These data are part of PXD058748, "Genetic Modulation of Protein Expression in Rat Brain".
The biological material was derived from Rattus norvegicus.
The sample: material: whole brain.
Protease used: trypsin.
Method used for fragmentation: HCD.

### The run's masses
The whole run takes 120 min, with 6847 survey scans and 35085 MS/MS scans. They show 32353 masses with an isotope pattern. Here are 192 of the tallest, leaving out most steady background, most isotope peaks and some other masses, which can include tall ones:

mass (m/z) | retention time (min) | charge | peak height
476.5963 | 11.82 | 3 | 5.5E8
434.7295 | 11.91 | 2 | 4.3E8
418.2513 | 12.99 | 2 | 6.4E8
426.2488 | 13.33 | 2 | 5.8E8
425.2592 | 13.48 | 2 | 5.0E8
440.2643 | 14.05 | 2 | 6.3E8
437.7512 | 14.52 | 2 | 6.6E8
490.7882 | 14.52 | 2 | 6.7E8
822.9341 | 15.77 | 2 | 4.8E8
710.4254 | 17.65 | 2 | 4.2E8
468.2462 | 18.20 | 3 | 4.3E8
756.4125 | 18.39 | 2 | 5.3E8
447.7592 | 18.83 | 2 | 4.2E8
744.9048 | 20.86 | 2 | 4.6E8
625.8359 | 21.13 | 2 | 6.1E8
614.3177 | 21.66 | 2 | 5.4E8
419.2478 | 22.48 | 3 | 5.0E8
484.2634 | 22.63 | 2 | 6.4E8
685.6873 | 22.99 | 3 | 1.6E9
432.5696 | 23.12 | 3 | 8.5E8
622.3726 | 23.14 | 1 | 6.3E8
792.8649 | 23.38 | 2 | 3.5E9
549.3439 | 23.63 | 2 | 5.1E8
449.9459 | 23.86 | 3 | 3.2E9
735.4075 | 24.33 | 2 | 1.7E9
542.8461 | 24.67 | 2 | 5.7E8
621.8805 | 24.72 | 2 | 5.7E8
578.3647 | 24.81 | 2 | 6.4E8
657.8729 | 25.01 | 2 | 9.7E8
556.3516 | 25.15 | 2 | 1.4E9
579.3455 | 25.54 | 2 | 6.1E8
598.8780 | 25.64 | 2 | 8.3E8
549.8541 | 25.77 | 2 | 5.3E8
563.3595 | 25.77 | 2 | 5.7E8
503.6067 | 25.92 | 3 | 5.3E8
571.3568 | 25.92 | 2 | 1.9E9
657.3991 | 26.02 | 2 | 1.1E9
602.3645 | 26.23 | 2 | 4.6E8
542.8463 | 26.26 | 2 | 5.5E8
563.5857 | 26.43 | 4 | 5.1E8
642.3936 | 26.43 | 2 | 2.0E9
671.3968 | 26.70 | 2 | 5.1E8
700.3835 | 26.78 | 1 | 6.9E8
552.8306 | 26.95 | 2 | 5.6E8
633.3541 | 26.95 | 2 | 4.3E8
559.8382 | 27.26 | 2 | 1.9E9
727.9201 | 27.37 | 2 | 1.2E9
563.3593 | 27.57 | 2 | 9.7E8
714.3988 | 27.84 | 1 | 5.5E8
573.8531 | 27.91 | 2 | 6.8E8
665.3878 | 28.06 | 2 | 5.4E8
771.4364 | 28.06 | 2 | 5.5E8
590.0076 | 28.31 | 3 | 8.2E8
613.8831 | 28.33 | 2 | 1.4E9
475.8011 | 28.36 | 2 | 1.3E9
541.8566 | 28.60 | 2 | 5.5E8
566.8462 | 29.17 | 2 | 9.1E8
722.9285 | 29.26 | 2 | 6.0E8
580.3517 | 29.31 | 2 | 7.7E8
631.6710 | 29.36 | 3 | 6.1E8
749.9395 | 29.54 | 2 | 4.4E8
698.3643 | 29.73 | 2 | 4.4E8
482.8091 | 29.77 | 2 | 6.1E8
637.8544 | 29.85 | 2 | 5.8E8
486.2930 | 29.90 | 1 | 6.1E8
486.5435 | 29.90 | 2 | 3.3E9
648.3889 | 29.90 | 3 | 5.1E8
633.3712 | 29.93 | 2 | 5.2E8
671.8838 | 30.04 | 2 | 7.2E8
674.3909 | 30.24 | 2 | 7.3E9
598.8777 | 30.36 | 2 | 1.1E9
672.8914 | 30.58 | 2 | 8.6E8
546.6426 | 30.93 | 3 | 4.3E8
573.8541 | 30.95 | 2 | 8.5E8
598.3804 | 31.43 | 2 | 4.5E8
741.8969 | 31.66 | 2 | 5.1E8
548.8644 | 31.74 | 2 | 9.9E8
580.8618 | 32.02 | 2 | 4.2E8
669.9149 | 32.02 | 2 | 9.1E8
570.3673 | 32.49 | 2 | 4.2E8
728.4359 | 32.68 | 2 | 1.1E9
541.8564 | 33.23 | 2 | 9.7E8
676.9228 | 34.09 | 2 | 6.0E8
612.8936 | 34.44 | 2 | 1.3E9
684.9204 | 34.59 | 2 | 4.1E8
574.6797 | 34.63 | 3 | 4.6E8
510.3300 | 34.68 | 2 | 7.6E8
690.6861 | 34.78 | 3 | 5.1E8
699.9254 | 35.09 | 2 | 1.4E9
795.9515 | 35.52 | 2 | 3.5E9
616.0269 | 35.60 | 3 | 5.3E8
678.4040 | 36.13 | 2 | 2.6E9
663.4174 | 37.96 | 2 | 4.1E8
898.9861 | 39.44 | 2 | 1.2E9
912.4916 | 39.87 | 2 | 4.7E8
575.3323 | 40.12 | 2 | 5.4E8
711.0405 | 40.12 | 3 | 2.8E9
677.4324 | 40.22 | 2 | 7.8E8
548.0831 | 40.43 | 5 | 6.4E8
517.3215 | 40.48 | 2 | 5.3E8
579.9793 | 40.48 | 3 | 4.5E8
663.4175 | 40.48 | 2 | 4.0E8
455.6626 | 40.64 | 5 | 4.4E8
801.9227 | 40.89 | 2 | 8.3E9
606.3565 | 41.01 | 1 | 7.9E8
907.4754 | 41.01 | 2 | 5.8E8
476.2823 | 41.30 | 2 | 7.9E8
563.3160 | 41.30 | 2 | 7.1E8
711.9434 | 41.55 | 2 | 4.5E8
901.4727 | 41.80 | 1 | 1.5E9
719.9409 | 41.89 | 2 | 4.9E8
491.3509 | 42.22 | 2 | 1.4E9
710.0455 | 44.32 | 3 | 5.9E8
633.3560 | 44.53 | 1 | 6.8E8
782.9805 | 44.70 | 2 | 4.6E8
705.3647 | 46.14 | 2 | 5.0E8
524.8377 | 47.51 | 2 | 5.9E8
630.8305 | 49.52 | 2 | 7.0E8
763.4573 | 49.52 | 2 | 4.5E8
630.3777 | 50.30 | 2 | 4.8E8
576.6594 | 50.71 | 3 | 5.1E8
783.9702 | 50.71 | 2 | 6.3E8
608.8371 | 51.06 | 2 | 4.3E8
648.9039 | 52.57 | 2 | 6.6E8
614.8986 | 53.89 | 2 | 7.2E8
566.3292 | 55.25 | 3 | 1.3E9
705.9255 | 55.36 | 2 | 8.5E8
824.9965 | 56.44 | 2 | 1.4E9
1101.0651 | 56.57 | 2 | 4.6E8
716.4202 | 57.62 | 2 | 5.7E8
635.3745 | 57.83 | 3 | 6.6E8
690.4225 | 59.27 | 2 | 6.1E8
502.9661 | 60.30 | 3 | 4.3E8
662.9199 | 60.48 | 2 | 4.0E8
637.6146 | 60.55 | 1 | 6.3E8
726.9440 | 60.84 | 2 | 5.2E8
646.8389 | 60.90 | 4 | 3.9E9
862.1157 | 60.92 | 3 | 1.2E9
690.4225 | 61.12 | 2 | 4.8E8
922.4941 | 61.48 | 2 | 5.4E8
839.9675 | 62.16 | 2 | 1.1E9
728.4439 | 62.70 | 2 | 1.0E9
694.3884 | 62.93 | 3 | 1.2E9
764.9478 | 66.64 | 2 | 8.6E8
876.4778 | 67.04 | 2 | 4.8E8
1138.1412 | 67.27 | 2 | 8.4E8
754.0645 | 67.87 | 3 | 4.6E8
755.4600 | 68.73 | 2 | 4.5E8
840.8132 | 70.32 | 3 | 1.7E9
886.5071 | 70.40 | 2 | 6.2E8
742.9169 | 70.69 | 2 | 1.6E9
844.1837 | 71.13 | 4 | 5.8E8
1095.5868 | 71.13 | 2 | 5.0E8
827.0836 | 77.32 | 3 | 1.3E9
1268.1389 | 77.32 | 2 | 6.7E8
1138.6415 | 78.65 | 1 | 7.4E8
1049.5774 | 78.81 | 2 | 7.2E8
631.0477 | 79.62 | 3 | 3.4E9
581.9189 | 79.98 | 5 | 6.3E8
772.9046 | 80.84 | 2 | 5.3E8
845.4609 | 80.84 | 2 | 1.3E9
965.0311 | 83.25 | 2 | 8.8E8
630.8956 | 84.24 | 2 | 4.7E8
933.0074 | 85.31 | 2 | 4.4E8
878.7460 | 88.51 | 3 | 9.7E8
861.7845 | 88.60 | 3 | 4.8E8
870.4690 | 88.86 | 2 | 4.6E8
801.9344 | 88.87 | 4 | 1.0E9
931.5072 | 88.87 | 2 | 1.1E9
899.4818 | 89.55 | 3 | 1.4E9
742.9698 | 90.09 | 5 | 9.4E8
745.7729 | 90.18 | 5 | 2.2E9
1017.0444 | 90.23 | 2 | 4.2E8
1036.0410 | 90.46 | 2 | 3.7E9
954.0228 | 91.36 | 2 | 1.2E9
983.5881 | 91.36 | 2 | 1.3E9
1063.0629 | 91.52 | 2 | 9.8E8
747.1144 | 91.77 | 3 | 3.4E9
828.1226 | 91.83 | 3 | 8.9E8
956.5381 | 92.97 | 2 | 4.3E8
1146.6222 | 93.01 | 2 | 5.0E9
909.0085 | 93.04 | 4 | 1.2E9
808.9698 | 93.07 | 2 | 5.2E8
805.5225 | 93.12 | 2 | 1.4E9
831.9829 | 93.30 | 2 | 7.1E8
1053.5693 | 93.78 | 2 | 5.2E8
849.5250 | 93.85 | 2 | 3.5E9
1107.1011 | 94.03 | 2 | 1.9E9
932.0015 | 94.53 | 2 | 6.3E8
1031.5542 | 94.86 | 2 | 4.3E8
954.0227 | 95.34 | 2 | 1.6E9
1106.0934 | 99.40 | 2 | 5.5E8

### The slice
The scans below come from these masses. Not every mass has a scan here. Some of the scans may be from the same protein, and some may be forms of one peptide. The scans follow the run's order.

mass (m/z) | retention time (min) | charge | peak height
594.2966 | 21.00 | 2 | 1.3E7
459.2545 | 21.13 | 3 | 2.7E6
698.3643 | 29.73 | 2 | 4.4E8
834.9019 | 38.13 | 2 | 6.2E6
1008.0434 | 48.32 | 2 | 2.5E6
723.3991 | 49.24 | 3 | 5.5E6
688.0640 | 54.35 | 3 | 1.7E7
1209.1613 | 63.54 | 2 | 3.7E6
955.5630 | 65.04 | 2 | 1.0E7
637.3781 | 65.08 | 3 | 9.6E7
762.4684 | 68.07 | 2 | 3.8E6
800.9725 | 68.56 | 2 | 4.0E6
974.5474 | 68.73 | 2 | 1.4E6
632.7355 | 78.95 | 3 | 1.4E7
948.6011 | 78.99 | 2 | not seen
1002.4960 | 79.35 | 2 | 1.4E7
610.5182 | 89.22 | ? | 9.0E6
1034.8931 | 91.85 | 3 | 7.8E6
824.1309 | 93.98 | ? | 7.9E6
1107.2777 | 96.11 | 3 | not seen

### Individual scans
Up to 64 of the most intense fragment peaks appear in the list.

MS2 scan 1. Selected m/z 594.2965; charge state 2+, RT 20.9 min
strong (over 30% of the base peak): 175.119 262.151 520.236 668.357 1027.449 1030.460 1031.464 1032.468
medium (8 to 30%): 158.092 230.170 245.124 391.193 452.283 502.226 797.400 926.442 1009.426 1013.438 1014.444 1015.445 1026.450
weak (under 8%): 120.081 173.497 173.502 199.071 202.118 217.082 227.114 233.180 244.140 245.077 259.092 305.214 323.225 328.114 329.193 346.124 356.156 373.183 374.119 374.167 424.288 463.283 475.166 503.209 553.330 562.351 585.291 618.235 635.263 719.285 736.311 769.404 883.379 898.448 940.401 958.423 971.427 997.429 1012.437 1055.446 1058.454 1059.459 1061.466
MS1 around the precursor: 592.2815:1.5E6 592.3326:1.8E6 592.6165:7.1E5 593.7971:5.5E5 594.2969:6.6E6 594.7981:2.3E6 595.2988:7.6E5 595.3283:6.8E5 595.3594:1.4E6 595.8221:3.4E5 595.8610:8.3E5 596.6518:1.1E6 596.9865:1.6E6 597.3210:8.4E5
Fragment annotation:
- immonium F, 120.081
- y1-NH3, 158.092
- y1, 175.119
- int TD-H2O, 199.071
- int TD, 217.082
- y2-H2O, 244.140
- int DE, 245.077
- y2-NH3, 245.124
- int EE, 259.092
- y2, 262.151
- whole tag, 305.214
- int TDE-H2O, 328.114
- int TDE, 346.124
- y3-H2O, 373.183
- int DEE, 374.119
- y3-NH3, 374.167
- y3, 391.193
- a1, 424.288
- b1, 452.283
- int TDEE, 475.166
- y4-H2O, 502.226
- y4-NH3, 503.209
- y4, 520.236
- b2, 553.330
- precursor-H2O++, 585.291
- y5-NH3, 618.235
- y5, 635.263
- b3, 668.357
- y6-NH3, 719.285
- y6, 736.311
- a4, 769.404
- b4, 797.400
- a5, 898.448
- b5, 926.442
Proposed peptide: [+304.2071]-FTDEESR
Chance of being right: 0.99

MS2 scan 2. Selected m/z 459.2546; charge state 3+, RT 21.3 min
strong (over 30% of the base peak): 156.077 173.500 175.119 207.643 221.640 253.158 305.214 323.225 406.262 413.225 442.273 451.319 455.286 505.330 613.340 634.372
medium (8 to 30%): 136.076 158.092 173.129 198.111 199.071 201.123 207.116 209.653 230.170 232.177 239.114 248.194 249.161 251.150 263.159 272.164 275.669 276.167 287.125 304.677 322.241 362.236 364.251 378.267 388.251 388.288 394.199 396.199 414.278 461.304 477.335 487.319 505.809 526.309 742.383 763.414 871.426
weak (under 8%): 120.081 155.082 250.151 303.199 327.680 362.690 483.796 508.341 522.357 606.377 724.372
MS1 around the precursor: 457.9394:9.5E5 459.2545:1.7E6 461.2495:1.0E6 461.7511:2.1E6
Fragment annotation:
- y1-NH3, 158.092
- y1, 175.119
- y3-H2O++, 198.111
- y3++, 207.116
- y2, 276.167
- whole tag, 305.214
- y6-H2O++, 362.690
- a1, 378.267
- y3-NH3, 396.199
- b1, 406.262
- y3, 413.225
- a2, 477.335
- b2-H2O, 487.319
- b2, 505.330
- y4, 526.309
- a3, 606.377
- y5, 613.340
- b3, 634.372
- y6-H2O, 724.372
- y6, 742.383
- b4, 763.414
- y7, 871.426
Proposed peptide: [+304.2071]-TVEESLHTR
Chance of being right: 0.99

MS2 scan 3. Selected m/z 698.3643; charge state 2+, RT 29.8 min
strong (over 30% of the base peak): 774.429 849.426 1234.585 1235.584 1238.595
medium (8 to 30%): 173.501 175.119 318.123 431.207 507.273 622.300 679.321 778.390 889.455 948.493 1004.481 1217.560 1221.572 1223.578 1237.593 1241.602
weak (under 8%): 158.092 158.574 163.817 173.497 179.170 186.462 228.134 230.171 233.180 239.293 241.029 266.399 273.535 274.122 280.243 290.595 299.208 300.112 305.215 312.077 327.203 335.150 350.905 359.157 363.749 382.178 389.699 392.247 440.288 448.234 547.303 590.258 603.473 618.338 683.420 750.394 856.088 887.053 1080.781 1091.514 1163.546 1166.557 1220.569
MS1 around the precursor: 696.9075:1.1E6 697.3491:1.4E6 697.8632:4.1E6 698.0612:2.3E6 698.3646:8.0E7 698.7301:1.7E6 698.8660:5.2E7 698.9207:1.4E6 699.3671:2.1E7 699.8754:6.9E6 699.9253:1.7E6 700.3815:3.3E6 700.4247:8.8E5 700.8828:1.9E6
Fragment annotation:
- y1-NH3, 158.092
- y1, 175.119
- int GVA, 228.134
- int IC[+57.0215], 274.122
- whole tag, 305.215
- y2-NH3, 318.123
- int GVAV, 327.203
- y2, 335.150
- b1, 392.247
- y3-NH3, 431.207
- y3, 448.234
- b2, 507.273
- y4, 547.303
- y5, 618.338
- b3, 622.300
- b4, 679.321
- a5, 750.394
- y7, 774.429
- b5, 778.390
- b6, 849.426
- y8, 889.455
- b7, 948.493
- y9, 1004.481
Proposed peptide: [+304.2071]-SDDGVAVIC[+57.0215]R
Chance of being right: 0.99

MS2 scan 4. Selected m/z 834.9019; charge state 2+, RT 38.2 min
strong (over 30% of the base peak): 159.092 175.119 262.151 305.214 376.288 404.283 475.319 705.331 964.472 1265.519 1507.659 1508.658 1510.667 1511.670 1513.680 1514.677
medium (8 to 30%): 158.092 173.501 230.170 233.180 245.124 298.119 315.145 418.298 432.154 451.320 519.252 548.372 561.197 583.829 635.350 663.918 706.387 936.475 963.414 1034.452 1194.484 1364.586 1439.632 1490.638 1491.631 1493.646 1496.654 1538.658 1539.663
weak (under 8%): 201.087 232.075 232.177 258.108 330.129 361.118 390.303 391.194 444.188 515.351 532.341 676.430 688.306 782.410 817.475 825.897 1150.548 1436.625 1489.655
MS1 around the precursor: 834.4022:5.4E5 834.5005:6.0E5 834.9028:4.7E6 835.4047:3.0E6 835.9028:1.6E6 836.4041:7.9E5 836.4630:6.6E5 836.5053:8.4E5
Fragment annotation:
- y1-NH3, 158.092
- immonium W, 159.092
- y1, 175.119
- int AE, 201.087
- int AC[+57.0215], 232.075
- y2-NH3, 245.124
- int QE, 258.108
- y2, 262.151
- whole tag, 305.214
- int WQ, 315.145
- int AEE, 330.129
- int C[+57.0215]AE, 361.118
- a1, 376.288
- y3, 391.194
- b1, 404.283
- int AC[+57.0215]AE, 432.154
- int EWQ, 444.188
- b2, 475.319
- y4, 519.252
- b3, 635.350
- y5-NH3, 688.306
- y5, 705.331
- b4, 706.387
- precursor-H2O++, 825.897
- a6, 936.475
- y7, 963.414
- b6, 964.472
- y8, 1034.452
- b7, 1150.548
- y9, 1194.484
- y10, 1265.519
Proposed peptide: [+304.2071]-VAC[+57.0215]AEEWQESR
Chance of being right: 0.99

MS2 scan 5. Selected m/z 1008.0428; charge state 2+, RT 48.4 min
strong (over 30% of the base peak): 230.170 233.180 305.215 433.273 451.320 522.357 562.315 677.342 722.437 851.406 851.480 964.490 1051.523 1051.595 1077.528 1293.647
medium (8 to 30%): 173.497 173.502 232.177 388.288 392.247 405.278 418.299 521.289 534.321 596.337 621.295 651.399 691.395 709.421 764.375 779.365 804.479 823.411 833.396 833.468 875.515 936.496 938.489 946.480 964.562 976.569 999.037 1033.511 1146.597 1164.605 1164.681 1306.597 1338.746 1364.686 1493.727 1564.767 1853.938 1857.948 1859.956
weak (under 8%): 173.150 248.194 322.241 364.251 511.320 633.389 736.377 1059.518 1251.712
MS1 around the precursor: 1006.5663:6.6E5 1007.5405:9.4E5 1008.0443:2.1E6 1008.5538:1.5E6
Fragment annotation:
- whole tag, 305.215
- a1, 405.278
- b1, 433.273
- y1, 451.320
- y2, 522.357
- a2, 534.321
- b2, 562.315
- y3-H2O, 633.389
- y3, 651.399
- b3, 677.342
- y4, 722.437
- a4, 736.377
- b4, 764.375
- a5, 823.411
- b5-H2O, 833.396
- y5-H2O, 833.468
- b5, 851.406
- y5, 851.480
- a6, 936.496
- b6-H2O, 946.480
- b6, 964.490
- y6, 964.562
- precursor-H2O++, 999.037
- b7-H2O, 1033.511
- b7, 1051.523
- y7, 1051.595
- b8-H2O, 1146.597
- b8, 1164.605
- y8, 1164.681
- y9, 1251.712
- b9, 1293.647
- y10, 1338.746
- b10, 1364.686
- b11, 1493.727
- b12, 1564.767
Proposed peptide: [+304.2071]-QEDSSLSLEAEAK[+304.2071]
Chance of being right: 0.99

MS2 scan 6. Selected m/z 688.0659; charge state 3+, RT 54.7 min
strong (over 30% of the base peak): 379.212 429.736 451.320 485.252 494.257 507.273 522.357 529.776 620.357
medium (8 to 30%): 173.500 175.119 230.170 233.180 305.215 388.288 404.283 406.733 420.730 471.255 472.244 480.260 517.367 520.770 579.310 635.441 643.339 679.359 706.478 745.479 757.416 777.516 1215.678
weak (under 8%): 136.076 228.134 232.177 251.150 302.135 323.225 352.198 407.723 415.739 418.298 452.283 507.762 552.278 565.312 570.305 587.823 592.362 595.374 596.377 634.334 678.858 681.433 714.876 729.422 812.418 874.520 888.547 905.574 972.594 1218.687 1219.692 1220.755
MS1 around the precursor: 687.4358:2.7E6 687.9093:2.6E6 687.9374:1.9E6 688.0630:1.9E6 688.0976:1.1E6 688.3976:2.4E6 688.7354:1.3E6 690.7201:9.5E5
Fragment annotation:
- int VQ, 228.134
- int IH, 251.150
- int TEA, 302.135
- whole tag, 305.215
- int IHT, 352.198
- b4++, 379.212
- b5-H2O++, 420.730
- b5++, 429.736
- y1, 451.320
- b6-H2O++, 485.252
- b6++, 494.257
- b2, 507.273
- b7-H2O++, 520.770
- y2, 522.357
- b7++, 529.776
- b8-H2O++, 570.305
- b8++, 579.310
- a3, 592.362
- b3, 620.357
- b9-H2O++, 634.334
- y3, 635.441
- b9++, 643.339
- b10++, 678.858
- y4, 706.478
- a4, 729.422
- b4, 757.416
- y5, 777.516
- y6-NH3, 888.547
- y6, 905.574
Proposed peptide: [+304.2071]-SDIHTEAVQAALAK[+304.2071]
Chance of being right: 0.99

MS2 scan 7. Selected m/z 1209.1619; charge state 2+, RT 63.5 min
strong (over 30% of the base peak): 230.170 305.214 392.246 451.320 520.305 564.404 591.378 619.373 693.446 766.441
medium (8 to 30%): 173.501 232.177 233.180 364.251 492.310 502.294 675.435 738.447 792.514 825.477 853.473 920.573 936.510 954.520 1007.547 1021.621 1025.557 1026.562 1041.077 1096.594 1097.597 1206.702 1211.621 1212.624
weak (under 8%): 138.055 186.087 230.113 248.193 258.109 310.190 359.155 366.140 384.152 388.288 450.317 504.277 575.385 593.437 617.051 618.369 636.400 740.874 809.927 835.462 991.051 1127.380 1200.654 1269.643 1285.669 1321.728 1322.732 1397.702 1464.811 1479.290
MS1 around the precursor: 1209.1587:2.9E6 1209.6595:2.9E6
Fragment annotation:
- int GQ, 186.087
- int QT, 230.113
- int AAD, 258.109
- whole tag, 305.214
- int TAAD, 359.155
- a1, 364.251
- b1, 392.246
- y1, 451.320
- a2, 492.310
- b2-H2O, 502.294
- b2, 520.305
- y2, 564.404
- a3, 591.378
- b3, 619.373
- y3-H2O, 675.435
- y3, 693.446
- a4, 738.447
- b4, 766.441
- y4, 792.514
- a5, 825.477
- b5-H2O, 835.462
- b5, 853.473
- y5, 920.573
- b6-H2O, 936.510
- b6, 954.520
- b7-H2O, 1007.547
- y6, 1021.621
- b7, 1025.557
- b7 isotope, 1026.562
- b8, 1096.594
- b8 isotope, 1097.597
- precursor-NH3++, 1200.654
- y8, 1206.702
- b9, 1211.621
- y9, 1321.728
- y9 isotope, 1322.732
Proposed peptide: [+304.2071]-SQVFSTAADGQTQVEIK[+304.2071]
Chance of being right: 0.99

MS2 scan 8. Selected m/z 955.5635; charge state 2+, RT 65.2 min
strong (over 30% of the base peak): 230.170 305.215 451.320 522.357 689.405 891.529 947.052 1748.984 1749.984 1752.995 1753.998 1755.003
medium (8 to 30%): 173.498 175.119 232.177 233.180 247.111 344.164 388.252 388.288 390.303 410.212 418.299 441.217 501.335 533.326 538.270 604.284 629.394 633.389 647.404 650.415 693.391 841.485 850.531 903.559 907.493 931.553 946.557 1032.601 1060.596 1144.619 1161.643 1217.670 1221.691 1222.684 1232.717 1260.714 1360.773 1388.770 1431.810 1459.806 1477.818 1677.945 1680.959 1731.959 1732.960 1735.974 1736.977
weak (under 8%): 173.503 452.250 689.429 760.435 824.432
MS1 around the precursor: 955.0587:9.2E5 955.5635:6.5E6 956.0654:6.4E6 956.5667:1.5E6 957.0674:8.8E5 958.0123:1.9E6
Fragment annotation:
- whole tag, 305.215
- a1, 390.303
- b1, 418.299
- y1, 451.320
- y2, 522.357
- b2, 533.326
- y3-NH3, 633.389
- y3, 650.415
- y9++, 689.405
- b3, 689.429
- y5, 850.531
- a5, 903.559
- b5, 931.553
- precursor-H2O++, 946.557
- precursor-NH3++, 947.052
- a6, 1032.601
- b6, 1060.596
- b7-NH3, 1144.619
- b7, 1161.643
- y8, 1221.691
- y8 isotope, 1222.684
- a8, 1232.717
- b8, 1260.714
- y9-NH3, 1360.773
- b9, 1388.770
- a10, 1431.810
- b10, 1459.806
Proposed peptide: [+304.2071]-LDRLEETVQAK[+304.2071]
Chance of being right: 0.99

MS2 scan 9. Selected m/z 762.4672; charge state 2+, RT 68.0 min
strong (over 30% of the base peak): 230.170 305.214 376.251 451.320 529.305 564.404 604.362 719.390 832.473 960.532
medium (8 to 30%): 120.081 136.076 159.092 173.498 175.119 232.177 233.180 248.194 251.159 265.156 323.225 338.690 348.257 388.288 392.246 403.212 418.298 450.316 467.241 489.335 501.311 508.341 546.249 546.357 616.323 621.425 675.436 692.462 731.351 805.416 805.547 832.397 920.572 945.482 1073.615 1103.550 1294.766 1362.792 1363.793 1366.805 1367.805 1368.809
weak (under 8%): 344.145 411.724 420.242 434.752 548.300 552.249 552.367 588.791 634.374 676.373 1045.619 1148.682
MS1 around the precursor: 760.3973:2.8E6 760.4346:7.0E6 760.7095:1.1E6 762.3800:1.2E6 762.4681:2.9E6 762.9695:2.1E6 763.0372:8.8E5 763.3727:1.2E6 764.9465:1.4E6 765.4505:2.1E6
Fragment annotation:
- whole tag, 305.214
- int LDD, 344.145
- a1, 348.257
- b1, 376.251
- y1, 451.320
- b2, 489.335
- y2, 564.404
- b3, 604.362
- y3-NH3, 675.436
- y3, 692.462
- b4, 719.390
- y4, 805.547
- b5, 832.473
- y5, 920.572
- b6, 960.532
- a7, 1045.619
- b7, 1073.615
- y7, 1148.682
Proposed peptide: [+304.2071]-ALDDIQIK[+304.2071]
Chance of being right: 0.99

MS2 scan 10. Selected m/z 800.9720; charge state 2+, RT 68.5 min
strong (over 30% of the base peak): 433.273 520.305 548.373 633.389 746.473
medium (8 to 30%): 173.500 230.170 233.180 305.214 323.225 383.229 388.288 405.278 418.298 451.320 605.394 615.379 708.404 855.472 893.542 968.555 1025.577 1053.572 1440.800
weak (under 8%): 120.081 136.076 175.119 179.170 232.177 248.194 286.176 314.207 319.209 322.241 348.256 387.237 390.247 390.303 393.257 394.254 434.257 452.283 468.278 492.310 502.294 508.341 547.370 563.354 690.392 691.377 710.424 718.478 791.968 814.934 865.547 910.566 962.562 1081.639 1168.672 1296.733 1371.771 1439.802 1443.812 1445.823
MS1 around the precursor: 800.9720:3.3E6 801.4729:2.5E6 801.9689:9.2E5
Fragment annotation:
- immonium F, 120.081
- whole tag, 305.214
- int SLL, 314.207
- a1, 405.278
- b1, 433.273
- y1, 451.320
- a2, 492.310
- b2-H2O, 502.294
- b2, 520.305
- y2, 548.373
- a3, 605.394
- b3-H2O, 615.379
- b3, 633.389
- y3-H2O, 690.392
- y3-NH3, 691.377
- y3, 708.404
- a4, 718.478
- b4, 746.473
- precursor-H2O++, 791.968
- y4, 855.472
- a5, 865.547
- b5, 893.542
- y5, 968.555
- a6, 1025.577
- b6, 1053.572
- y6, 1081.639
- y7, 1168.672
Proposed peptide: [+304.2071]-QSLLFC[+57.0215]PK[+304.2071]
Chance of being right: 0.99

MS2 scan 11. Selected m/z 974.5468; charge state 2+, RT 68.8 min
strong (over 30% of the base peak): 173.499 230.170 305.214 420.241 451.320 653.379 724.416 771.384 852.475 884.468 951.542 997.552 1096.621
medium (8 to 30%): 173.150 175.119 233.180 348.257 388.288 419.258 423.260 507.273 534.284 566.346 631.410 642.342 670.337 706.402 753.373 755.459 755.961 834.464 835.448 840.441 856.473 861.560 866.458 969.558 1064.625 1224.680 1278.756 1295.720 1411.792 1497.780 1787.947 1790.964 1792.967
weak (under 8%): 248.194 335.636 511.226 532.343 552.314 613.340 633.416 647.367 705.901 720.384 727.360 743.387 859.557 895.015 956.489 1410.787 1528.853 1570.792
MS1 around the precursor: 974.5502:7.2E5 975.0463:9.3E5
Fragment annotation:
- whole tag, 305.214
- b1, 420.241
- y1, 451.320
- b2, 507.273
- y2, 566.346
- a3, 642.342
- y3, 653.379
- b3, 670.337
- y4-H2O, 706.402
- y4, 724.416
- a4, 743.387
- b4-H2O, 753.373
- b4, 771.384
- y5-H2O, 834.464
- y5-NH3, 835.448
- y5, 852.475
- a5, 856.473
- b5-H2O, 866.458
- b5, 884.468
- y6, 951.542
- a6, 969.558
- b6, 997.552
- y7, 1064.625
- b7, 1096.621
- b8, 1224.680
- y9, 1278.756
- b9, 1295.720
- b11, 1497.780
- y11, 1528.853
Proposed peptide: [+304.2071]-DSYTLIVQASDK[+304.2071]
Chance of being right: 0.99

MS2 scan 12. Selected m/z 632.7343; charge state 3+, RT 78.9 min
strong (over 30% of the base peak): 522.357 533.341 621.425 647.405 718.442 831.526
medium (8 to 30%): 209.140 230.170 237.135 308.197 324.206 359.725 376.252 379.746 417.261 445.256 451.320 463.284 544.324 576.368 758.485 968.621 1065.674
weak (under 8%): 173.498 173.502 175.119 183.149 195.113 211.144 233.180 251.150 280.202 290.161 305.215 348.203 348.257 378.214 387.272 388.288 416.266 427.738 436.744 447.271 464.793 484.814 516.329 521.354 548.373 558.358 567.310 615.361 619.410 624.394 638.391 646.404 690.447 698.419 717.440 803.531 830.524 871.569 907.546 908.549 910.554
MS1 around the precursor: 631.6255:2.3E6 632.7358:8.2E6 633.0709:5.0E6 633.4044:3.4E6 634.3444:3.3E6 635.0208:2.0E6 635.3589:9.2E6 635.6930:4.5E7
Fragment annotation:
- int LP-CO, 183.149
- int PP, 195.113
- int HV-CO, 209.140
- int LP, 211.144
- int HV, 237.135
- int LH, 251.150
- whole tag, 305.215
- int LPP, 308.197
- int PLH, 348.203
- a1, 348.257
- b1, 376.252
- y4++, 379.746
- int PPLH, 445.256
- int PLHV, 447.271
- y1, 451.320
- b2, 463.284
- y6++, 484.814
- y2, 522.357
- y7++, 533.341
- int PPLHV, 544.324
- a3, 548.373
- b3-H2O, 558.358
- b3, 576.368
- int PPLHVA, 615.361
- a4, 619.410
- y3, 621.425
- b10++, 638.391
- b4, 647.405
- a5, 690.447
- b5, 718.442
- y4, 758.485
- a6, 803.531
- b6, 831.526
- y5, 871.569
- y6, 968.621
- y7, 1065.674
Proposed peptide: [+304.2071]-ASLAALPPLHVAK[+304.2071]
Chance of being right: 0.99

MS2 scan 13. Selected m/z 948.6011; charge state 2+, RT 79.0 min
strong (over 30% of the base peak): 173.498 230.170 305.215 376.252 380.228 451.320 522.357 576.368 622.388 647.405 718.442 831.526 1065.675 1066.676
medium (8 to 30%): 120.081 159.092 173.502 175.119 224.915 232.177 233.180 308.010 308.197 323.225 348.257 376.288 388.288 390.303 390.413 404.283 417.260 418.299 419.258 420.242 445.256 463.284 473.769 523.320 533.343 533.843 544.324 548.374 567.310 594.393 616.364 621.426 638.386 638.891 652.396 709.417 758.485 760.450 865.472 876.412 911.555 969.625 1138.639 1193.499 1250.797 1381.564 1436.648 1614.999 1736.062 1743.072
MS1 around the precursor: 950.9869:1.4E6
The same neutral mass as scan 12, at another charge and at about the same time. Shared peaks include scan 12's b6, b10++, y1, y2, y3, y4, y7 and y7++.
Fragment annotation:
- whole tag, 305.215
- int LPP, 308.197
- a1, 348.257
- b1, 376.252
- int PPLH, 445.256
- y1, 451.320
- b2, 463.284
- y2, 522.357
- y7++, 533.343
- int PPLHV, 544.324
- a3, 548.374
- b3, 576.368
- y3, 621.426
- b10++, 638.386
- b10++ isotope, 638.891
- b4, 647.405
- b5, 718.442
- y4, 758.485
- b6, 831.526
- y7, 1065.675
Proposed peptide: [+304.2071]-ASLAALPPLHVAK[+304.2071]
Chance of being right: 0.99

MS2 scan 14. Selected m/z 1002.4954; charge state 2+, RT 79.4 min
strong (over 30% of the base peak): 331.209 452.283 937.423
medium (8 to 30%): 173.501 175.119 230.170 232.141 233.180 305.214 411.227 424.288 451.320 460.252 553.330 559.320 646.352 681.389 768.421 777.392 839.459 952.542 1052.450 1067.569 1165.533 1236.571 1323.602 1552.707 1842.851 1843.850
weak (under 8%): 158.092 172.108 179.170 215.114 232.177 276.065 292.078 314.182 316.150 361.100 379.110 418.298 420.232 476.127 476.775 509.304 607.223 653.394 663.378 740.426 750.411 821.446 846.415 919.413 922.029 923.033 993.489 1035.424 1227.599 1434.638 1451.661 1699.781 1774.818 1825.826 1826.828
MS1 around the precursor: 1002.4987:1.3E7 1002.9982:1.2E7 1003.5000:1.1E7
Fragment annotation:
- y1-NH3, 158.092
- y1, 175.119
- y2-NH3, 215.114
- y2, 232.141
- int DC[+57.0215], 276.065
- int C[+57.0215]M, 292.078
- whole tag, 305.214
- y3-NH3, 314.182
- int SVE, 316.150
- y3, 331.209
- int C[+57.0215]MS-H2O, 361.100
- int C[+57.0215]MS, 379.110
- a1, 424.288
- b1, 452.283
- y4, 460.252
- b2, 553.330
- y5, 559.320
- y6, 646.352
- a3, 653.394
- b3-H2O, 663.378
- b3, 681.389
- a4, 740.426
- b4-H2O, 750.411
- b4, 768.421
- y7, 777.392
- b5-H2O, 821.446
- b5, 839.459
- y8-H2O, 919.413
- y8, 937.423
- b6, 952.542
- precursor-H2O++, 993.489
- y9-NH3, 1035.424
- y9, 1052.450
- b7, 1067.569
- y10, 1165.533
- b8, 1227.599
- y11, 1236.571
- y12, 1323.602
- y13-NH3, 1434.638
- y13, 1451.661
- y14, 1552.707
Proposed peptide: [+304.2071]-FTQSALDC[+57.0215]MSVEVGR
Chance of being right: 0.99

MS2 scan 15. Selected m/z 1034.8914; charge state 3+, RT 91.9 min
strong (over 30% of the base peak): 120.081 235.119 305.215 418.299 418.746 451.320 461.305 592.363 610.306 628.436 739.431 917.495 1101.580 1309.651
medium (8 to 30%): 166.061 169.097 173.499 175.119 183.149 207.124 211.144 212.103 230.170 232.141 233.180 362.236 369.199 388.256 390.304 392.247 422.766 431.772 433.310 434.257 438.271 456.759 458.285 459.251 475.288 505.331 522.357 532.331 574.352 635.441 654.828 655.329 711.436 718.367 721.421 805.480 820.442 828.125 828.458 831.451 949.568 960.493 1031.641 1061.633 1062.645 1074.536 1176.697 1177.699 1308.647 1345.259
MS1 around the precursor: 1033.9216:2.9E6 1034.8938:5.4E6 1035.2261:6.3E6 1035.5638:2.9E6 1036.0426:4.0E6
Fragment annotation:
- immonium F, 120.081
- y1, 175.119
- y2, 232.141
- whole tag, 305.215
- y3, 369.199
- b1, 392.247
- int PILN, 438.271
- y9++, 459.251
- b2, 505.331
- b3-H2O, 574.352
- b3, 592.363
- y6, 610.306
- a4, 711.436
- b4-H2O, 721.421
- b4, 739.431
- y8, 820.442
- y9, 917.495
- b6, 949.568
- b7, 1062.645
- y11, 1101.580
- b8, 1176.697
- b8 isotope, 1177.699
Proposed peptide: [+304.2071]-SLSFPILNPALSQSNQPSPPLPGSHGR
Chance of being right: 0.99

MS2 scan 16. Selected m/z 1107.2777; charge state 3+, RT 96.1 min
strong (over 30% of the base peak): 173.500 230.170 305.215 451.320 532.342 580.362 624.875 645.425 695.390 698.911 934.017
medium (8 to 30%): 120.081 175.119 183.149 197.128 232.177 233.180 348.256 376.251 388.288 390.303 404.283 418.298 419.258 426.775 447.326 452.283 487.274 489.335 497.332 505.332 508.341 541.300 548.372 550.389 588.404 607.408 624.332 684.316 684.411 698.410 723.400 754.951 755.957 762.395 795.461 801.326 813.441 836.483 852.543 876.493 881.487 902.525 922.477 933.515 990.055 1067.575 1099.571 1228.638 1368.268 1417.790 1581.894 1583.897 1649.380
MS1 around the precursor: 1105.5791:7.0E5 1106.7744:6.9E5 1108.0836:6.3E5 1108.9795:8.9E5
Fragment annotation:
- immonium F, 120.081
- whole tag, 305.215
- b2++, 426.775
- y1, 451.320
- y2, 580.362
- b6++, 624.875
- y3, 695.390
- b7++, 698.410
- b7++ isotope, 698.911
- b8++, 754.951
- b2, 852.543
- b10++, 876.493
- y5, 881.487
- b11++, 933.515
- b11++ isotope, 934.017
- b12++, 990.055
- y8, 1228.638
Proposed peptide: [+304.2071]-K[+304.2071]DPEGLFLQDNIIAEFSVDEK[+304.2071]
Chance of being right: 0.99

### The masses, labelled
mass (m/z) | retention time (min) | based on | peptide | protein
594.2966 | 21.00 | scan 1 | [+304.2071]-FTDEESR | Mitochondrial fission regulator (Q7TP73)
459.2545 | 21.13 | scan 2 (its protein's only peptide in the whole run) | [+304.2071]-TVEESLHTR | Cib1 (rests on one peptide)
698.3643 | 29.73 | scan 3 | [+304.2071]-SDDGVAVIC[+57.0215]R | Cadm2
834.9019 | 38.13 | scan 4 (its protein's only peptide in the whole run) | [+304.2071]-VAC[+57.0215]AEEWQESR | Tiprl (rests on one peptide)
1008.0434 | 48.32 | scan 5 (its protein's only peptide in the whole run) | [+304.2071]-QEDSSLSLEAEAK[+304.2071] | Ubp1 (rests on one peptide)
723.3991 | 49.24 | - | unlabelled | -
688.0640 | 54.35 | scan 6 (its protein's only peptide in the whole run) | [+304.2071]-SDIHTEAVQAALAK[+304.2071] | Dip2b (rests on one peptide)
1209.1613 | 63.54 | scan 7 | [+304.2071]-SQVFSTAADGQTQVEIK[+304.2071] | Hspa9
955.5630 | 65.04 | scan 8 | [+304.2071]-LDRLEETVQAK[+304.2071] | Coro1a
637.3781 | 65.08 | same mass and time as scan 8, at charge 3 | [+304.2071]-LDRLEETVQAK[+304.2071] | Coro1a
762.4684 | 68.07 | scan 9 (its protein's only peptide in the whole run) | [+304.2071]-ALDDIQIK[+304.2071] | UDP-glucose glycoprotein glucosyltransferase 2 (A0A8I6AAP2) (rests on one peptide)
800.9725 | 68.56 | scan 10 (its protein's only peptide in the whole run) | [+304.2071]-QSLLFC[+57.0215]PK[+304.2071] | Ociad2 (rests on one peptide)
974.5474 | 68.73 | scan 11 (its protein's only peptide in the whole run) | [+304.2071]-DSYTLIVQASDK[+304.2071] | Fat2 (rests on one peptide)
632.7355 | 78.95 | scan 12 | [+304.2071]-ASLAALPPLHVAK[+304.2071] | Dctn1
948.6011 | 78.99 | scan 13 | [+304.2071]-ASLAALPPLHVAK[+304.2071] | Dctn1
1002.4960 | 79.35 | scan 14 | [+304.2071]-FTQSALDC[+57.0215]MSVEVGR | Dctn1
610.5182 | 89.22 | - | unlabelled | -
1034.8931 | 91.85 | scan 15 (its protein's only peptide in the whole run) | [+304.2071]-SLSFPILNPALSQSNQPSPPLPGSHGR | Rnf214 (rests on one peptide)
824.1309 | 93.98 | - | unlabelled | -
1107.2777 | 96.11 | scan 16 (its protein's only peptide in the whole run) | [+304.2071]-K[+304.2071]DPEGLFLQDNIIAEFSVDEK[+304.2071] | Rbp4 (rests on one peptide)

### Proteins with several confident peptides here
- Scans 12, 13 and 14: 2 peptides of Dynactin subunit 1 (Dctn1, P28023). These scans cover residues 751-765 and 1120-1132 of its 1280 residues.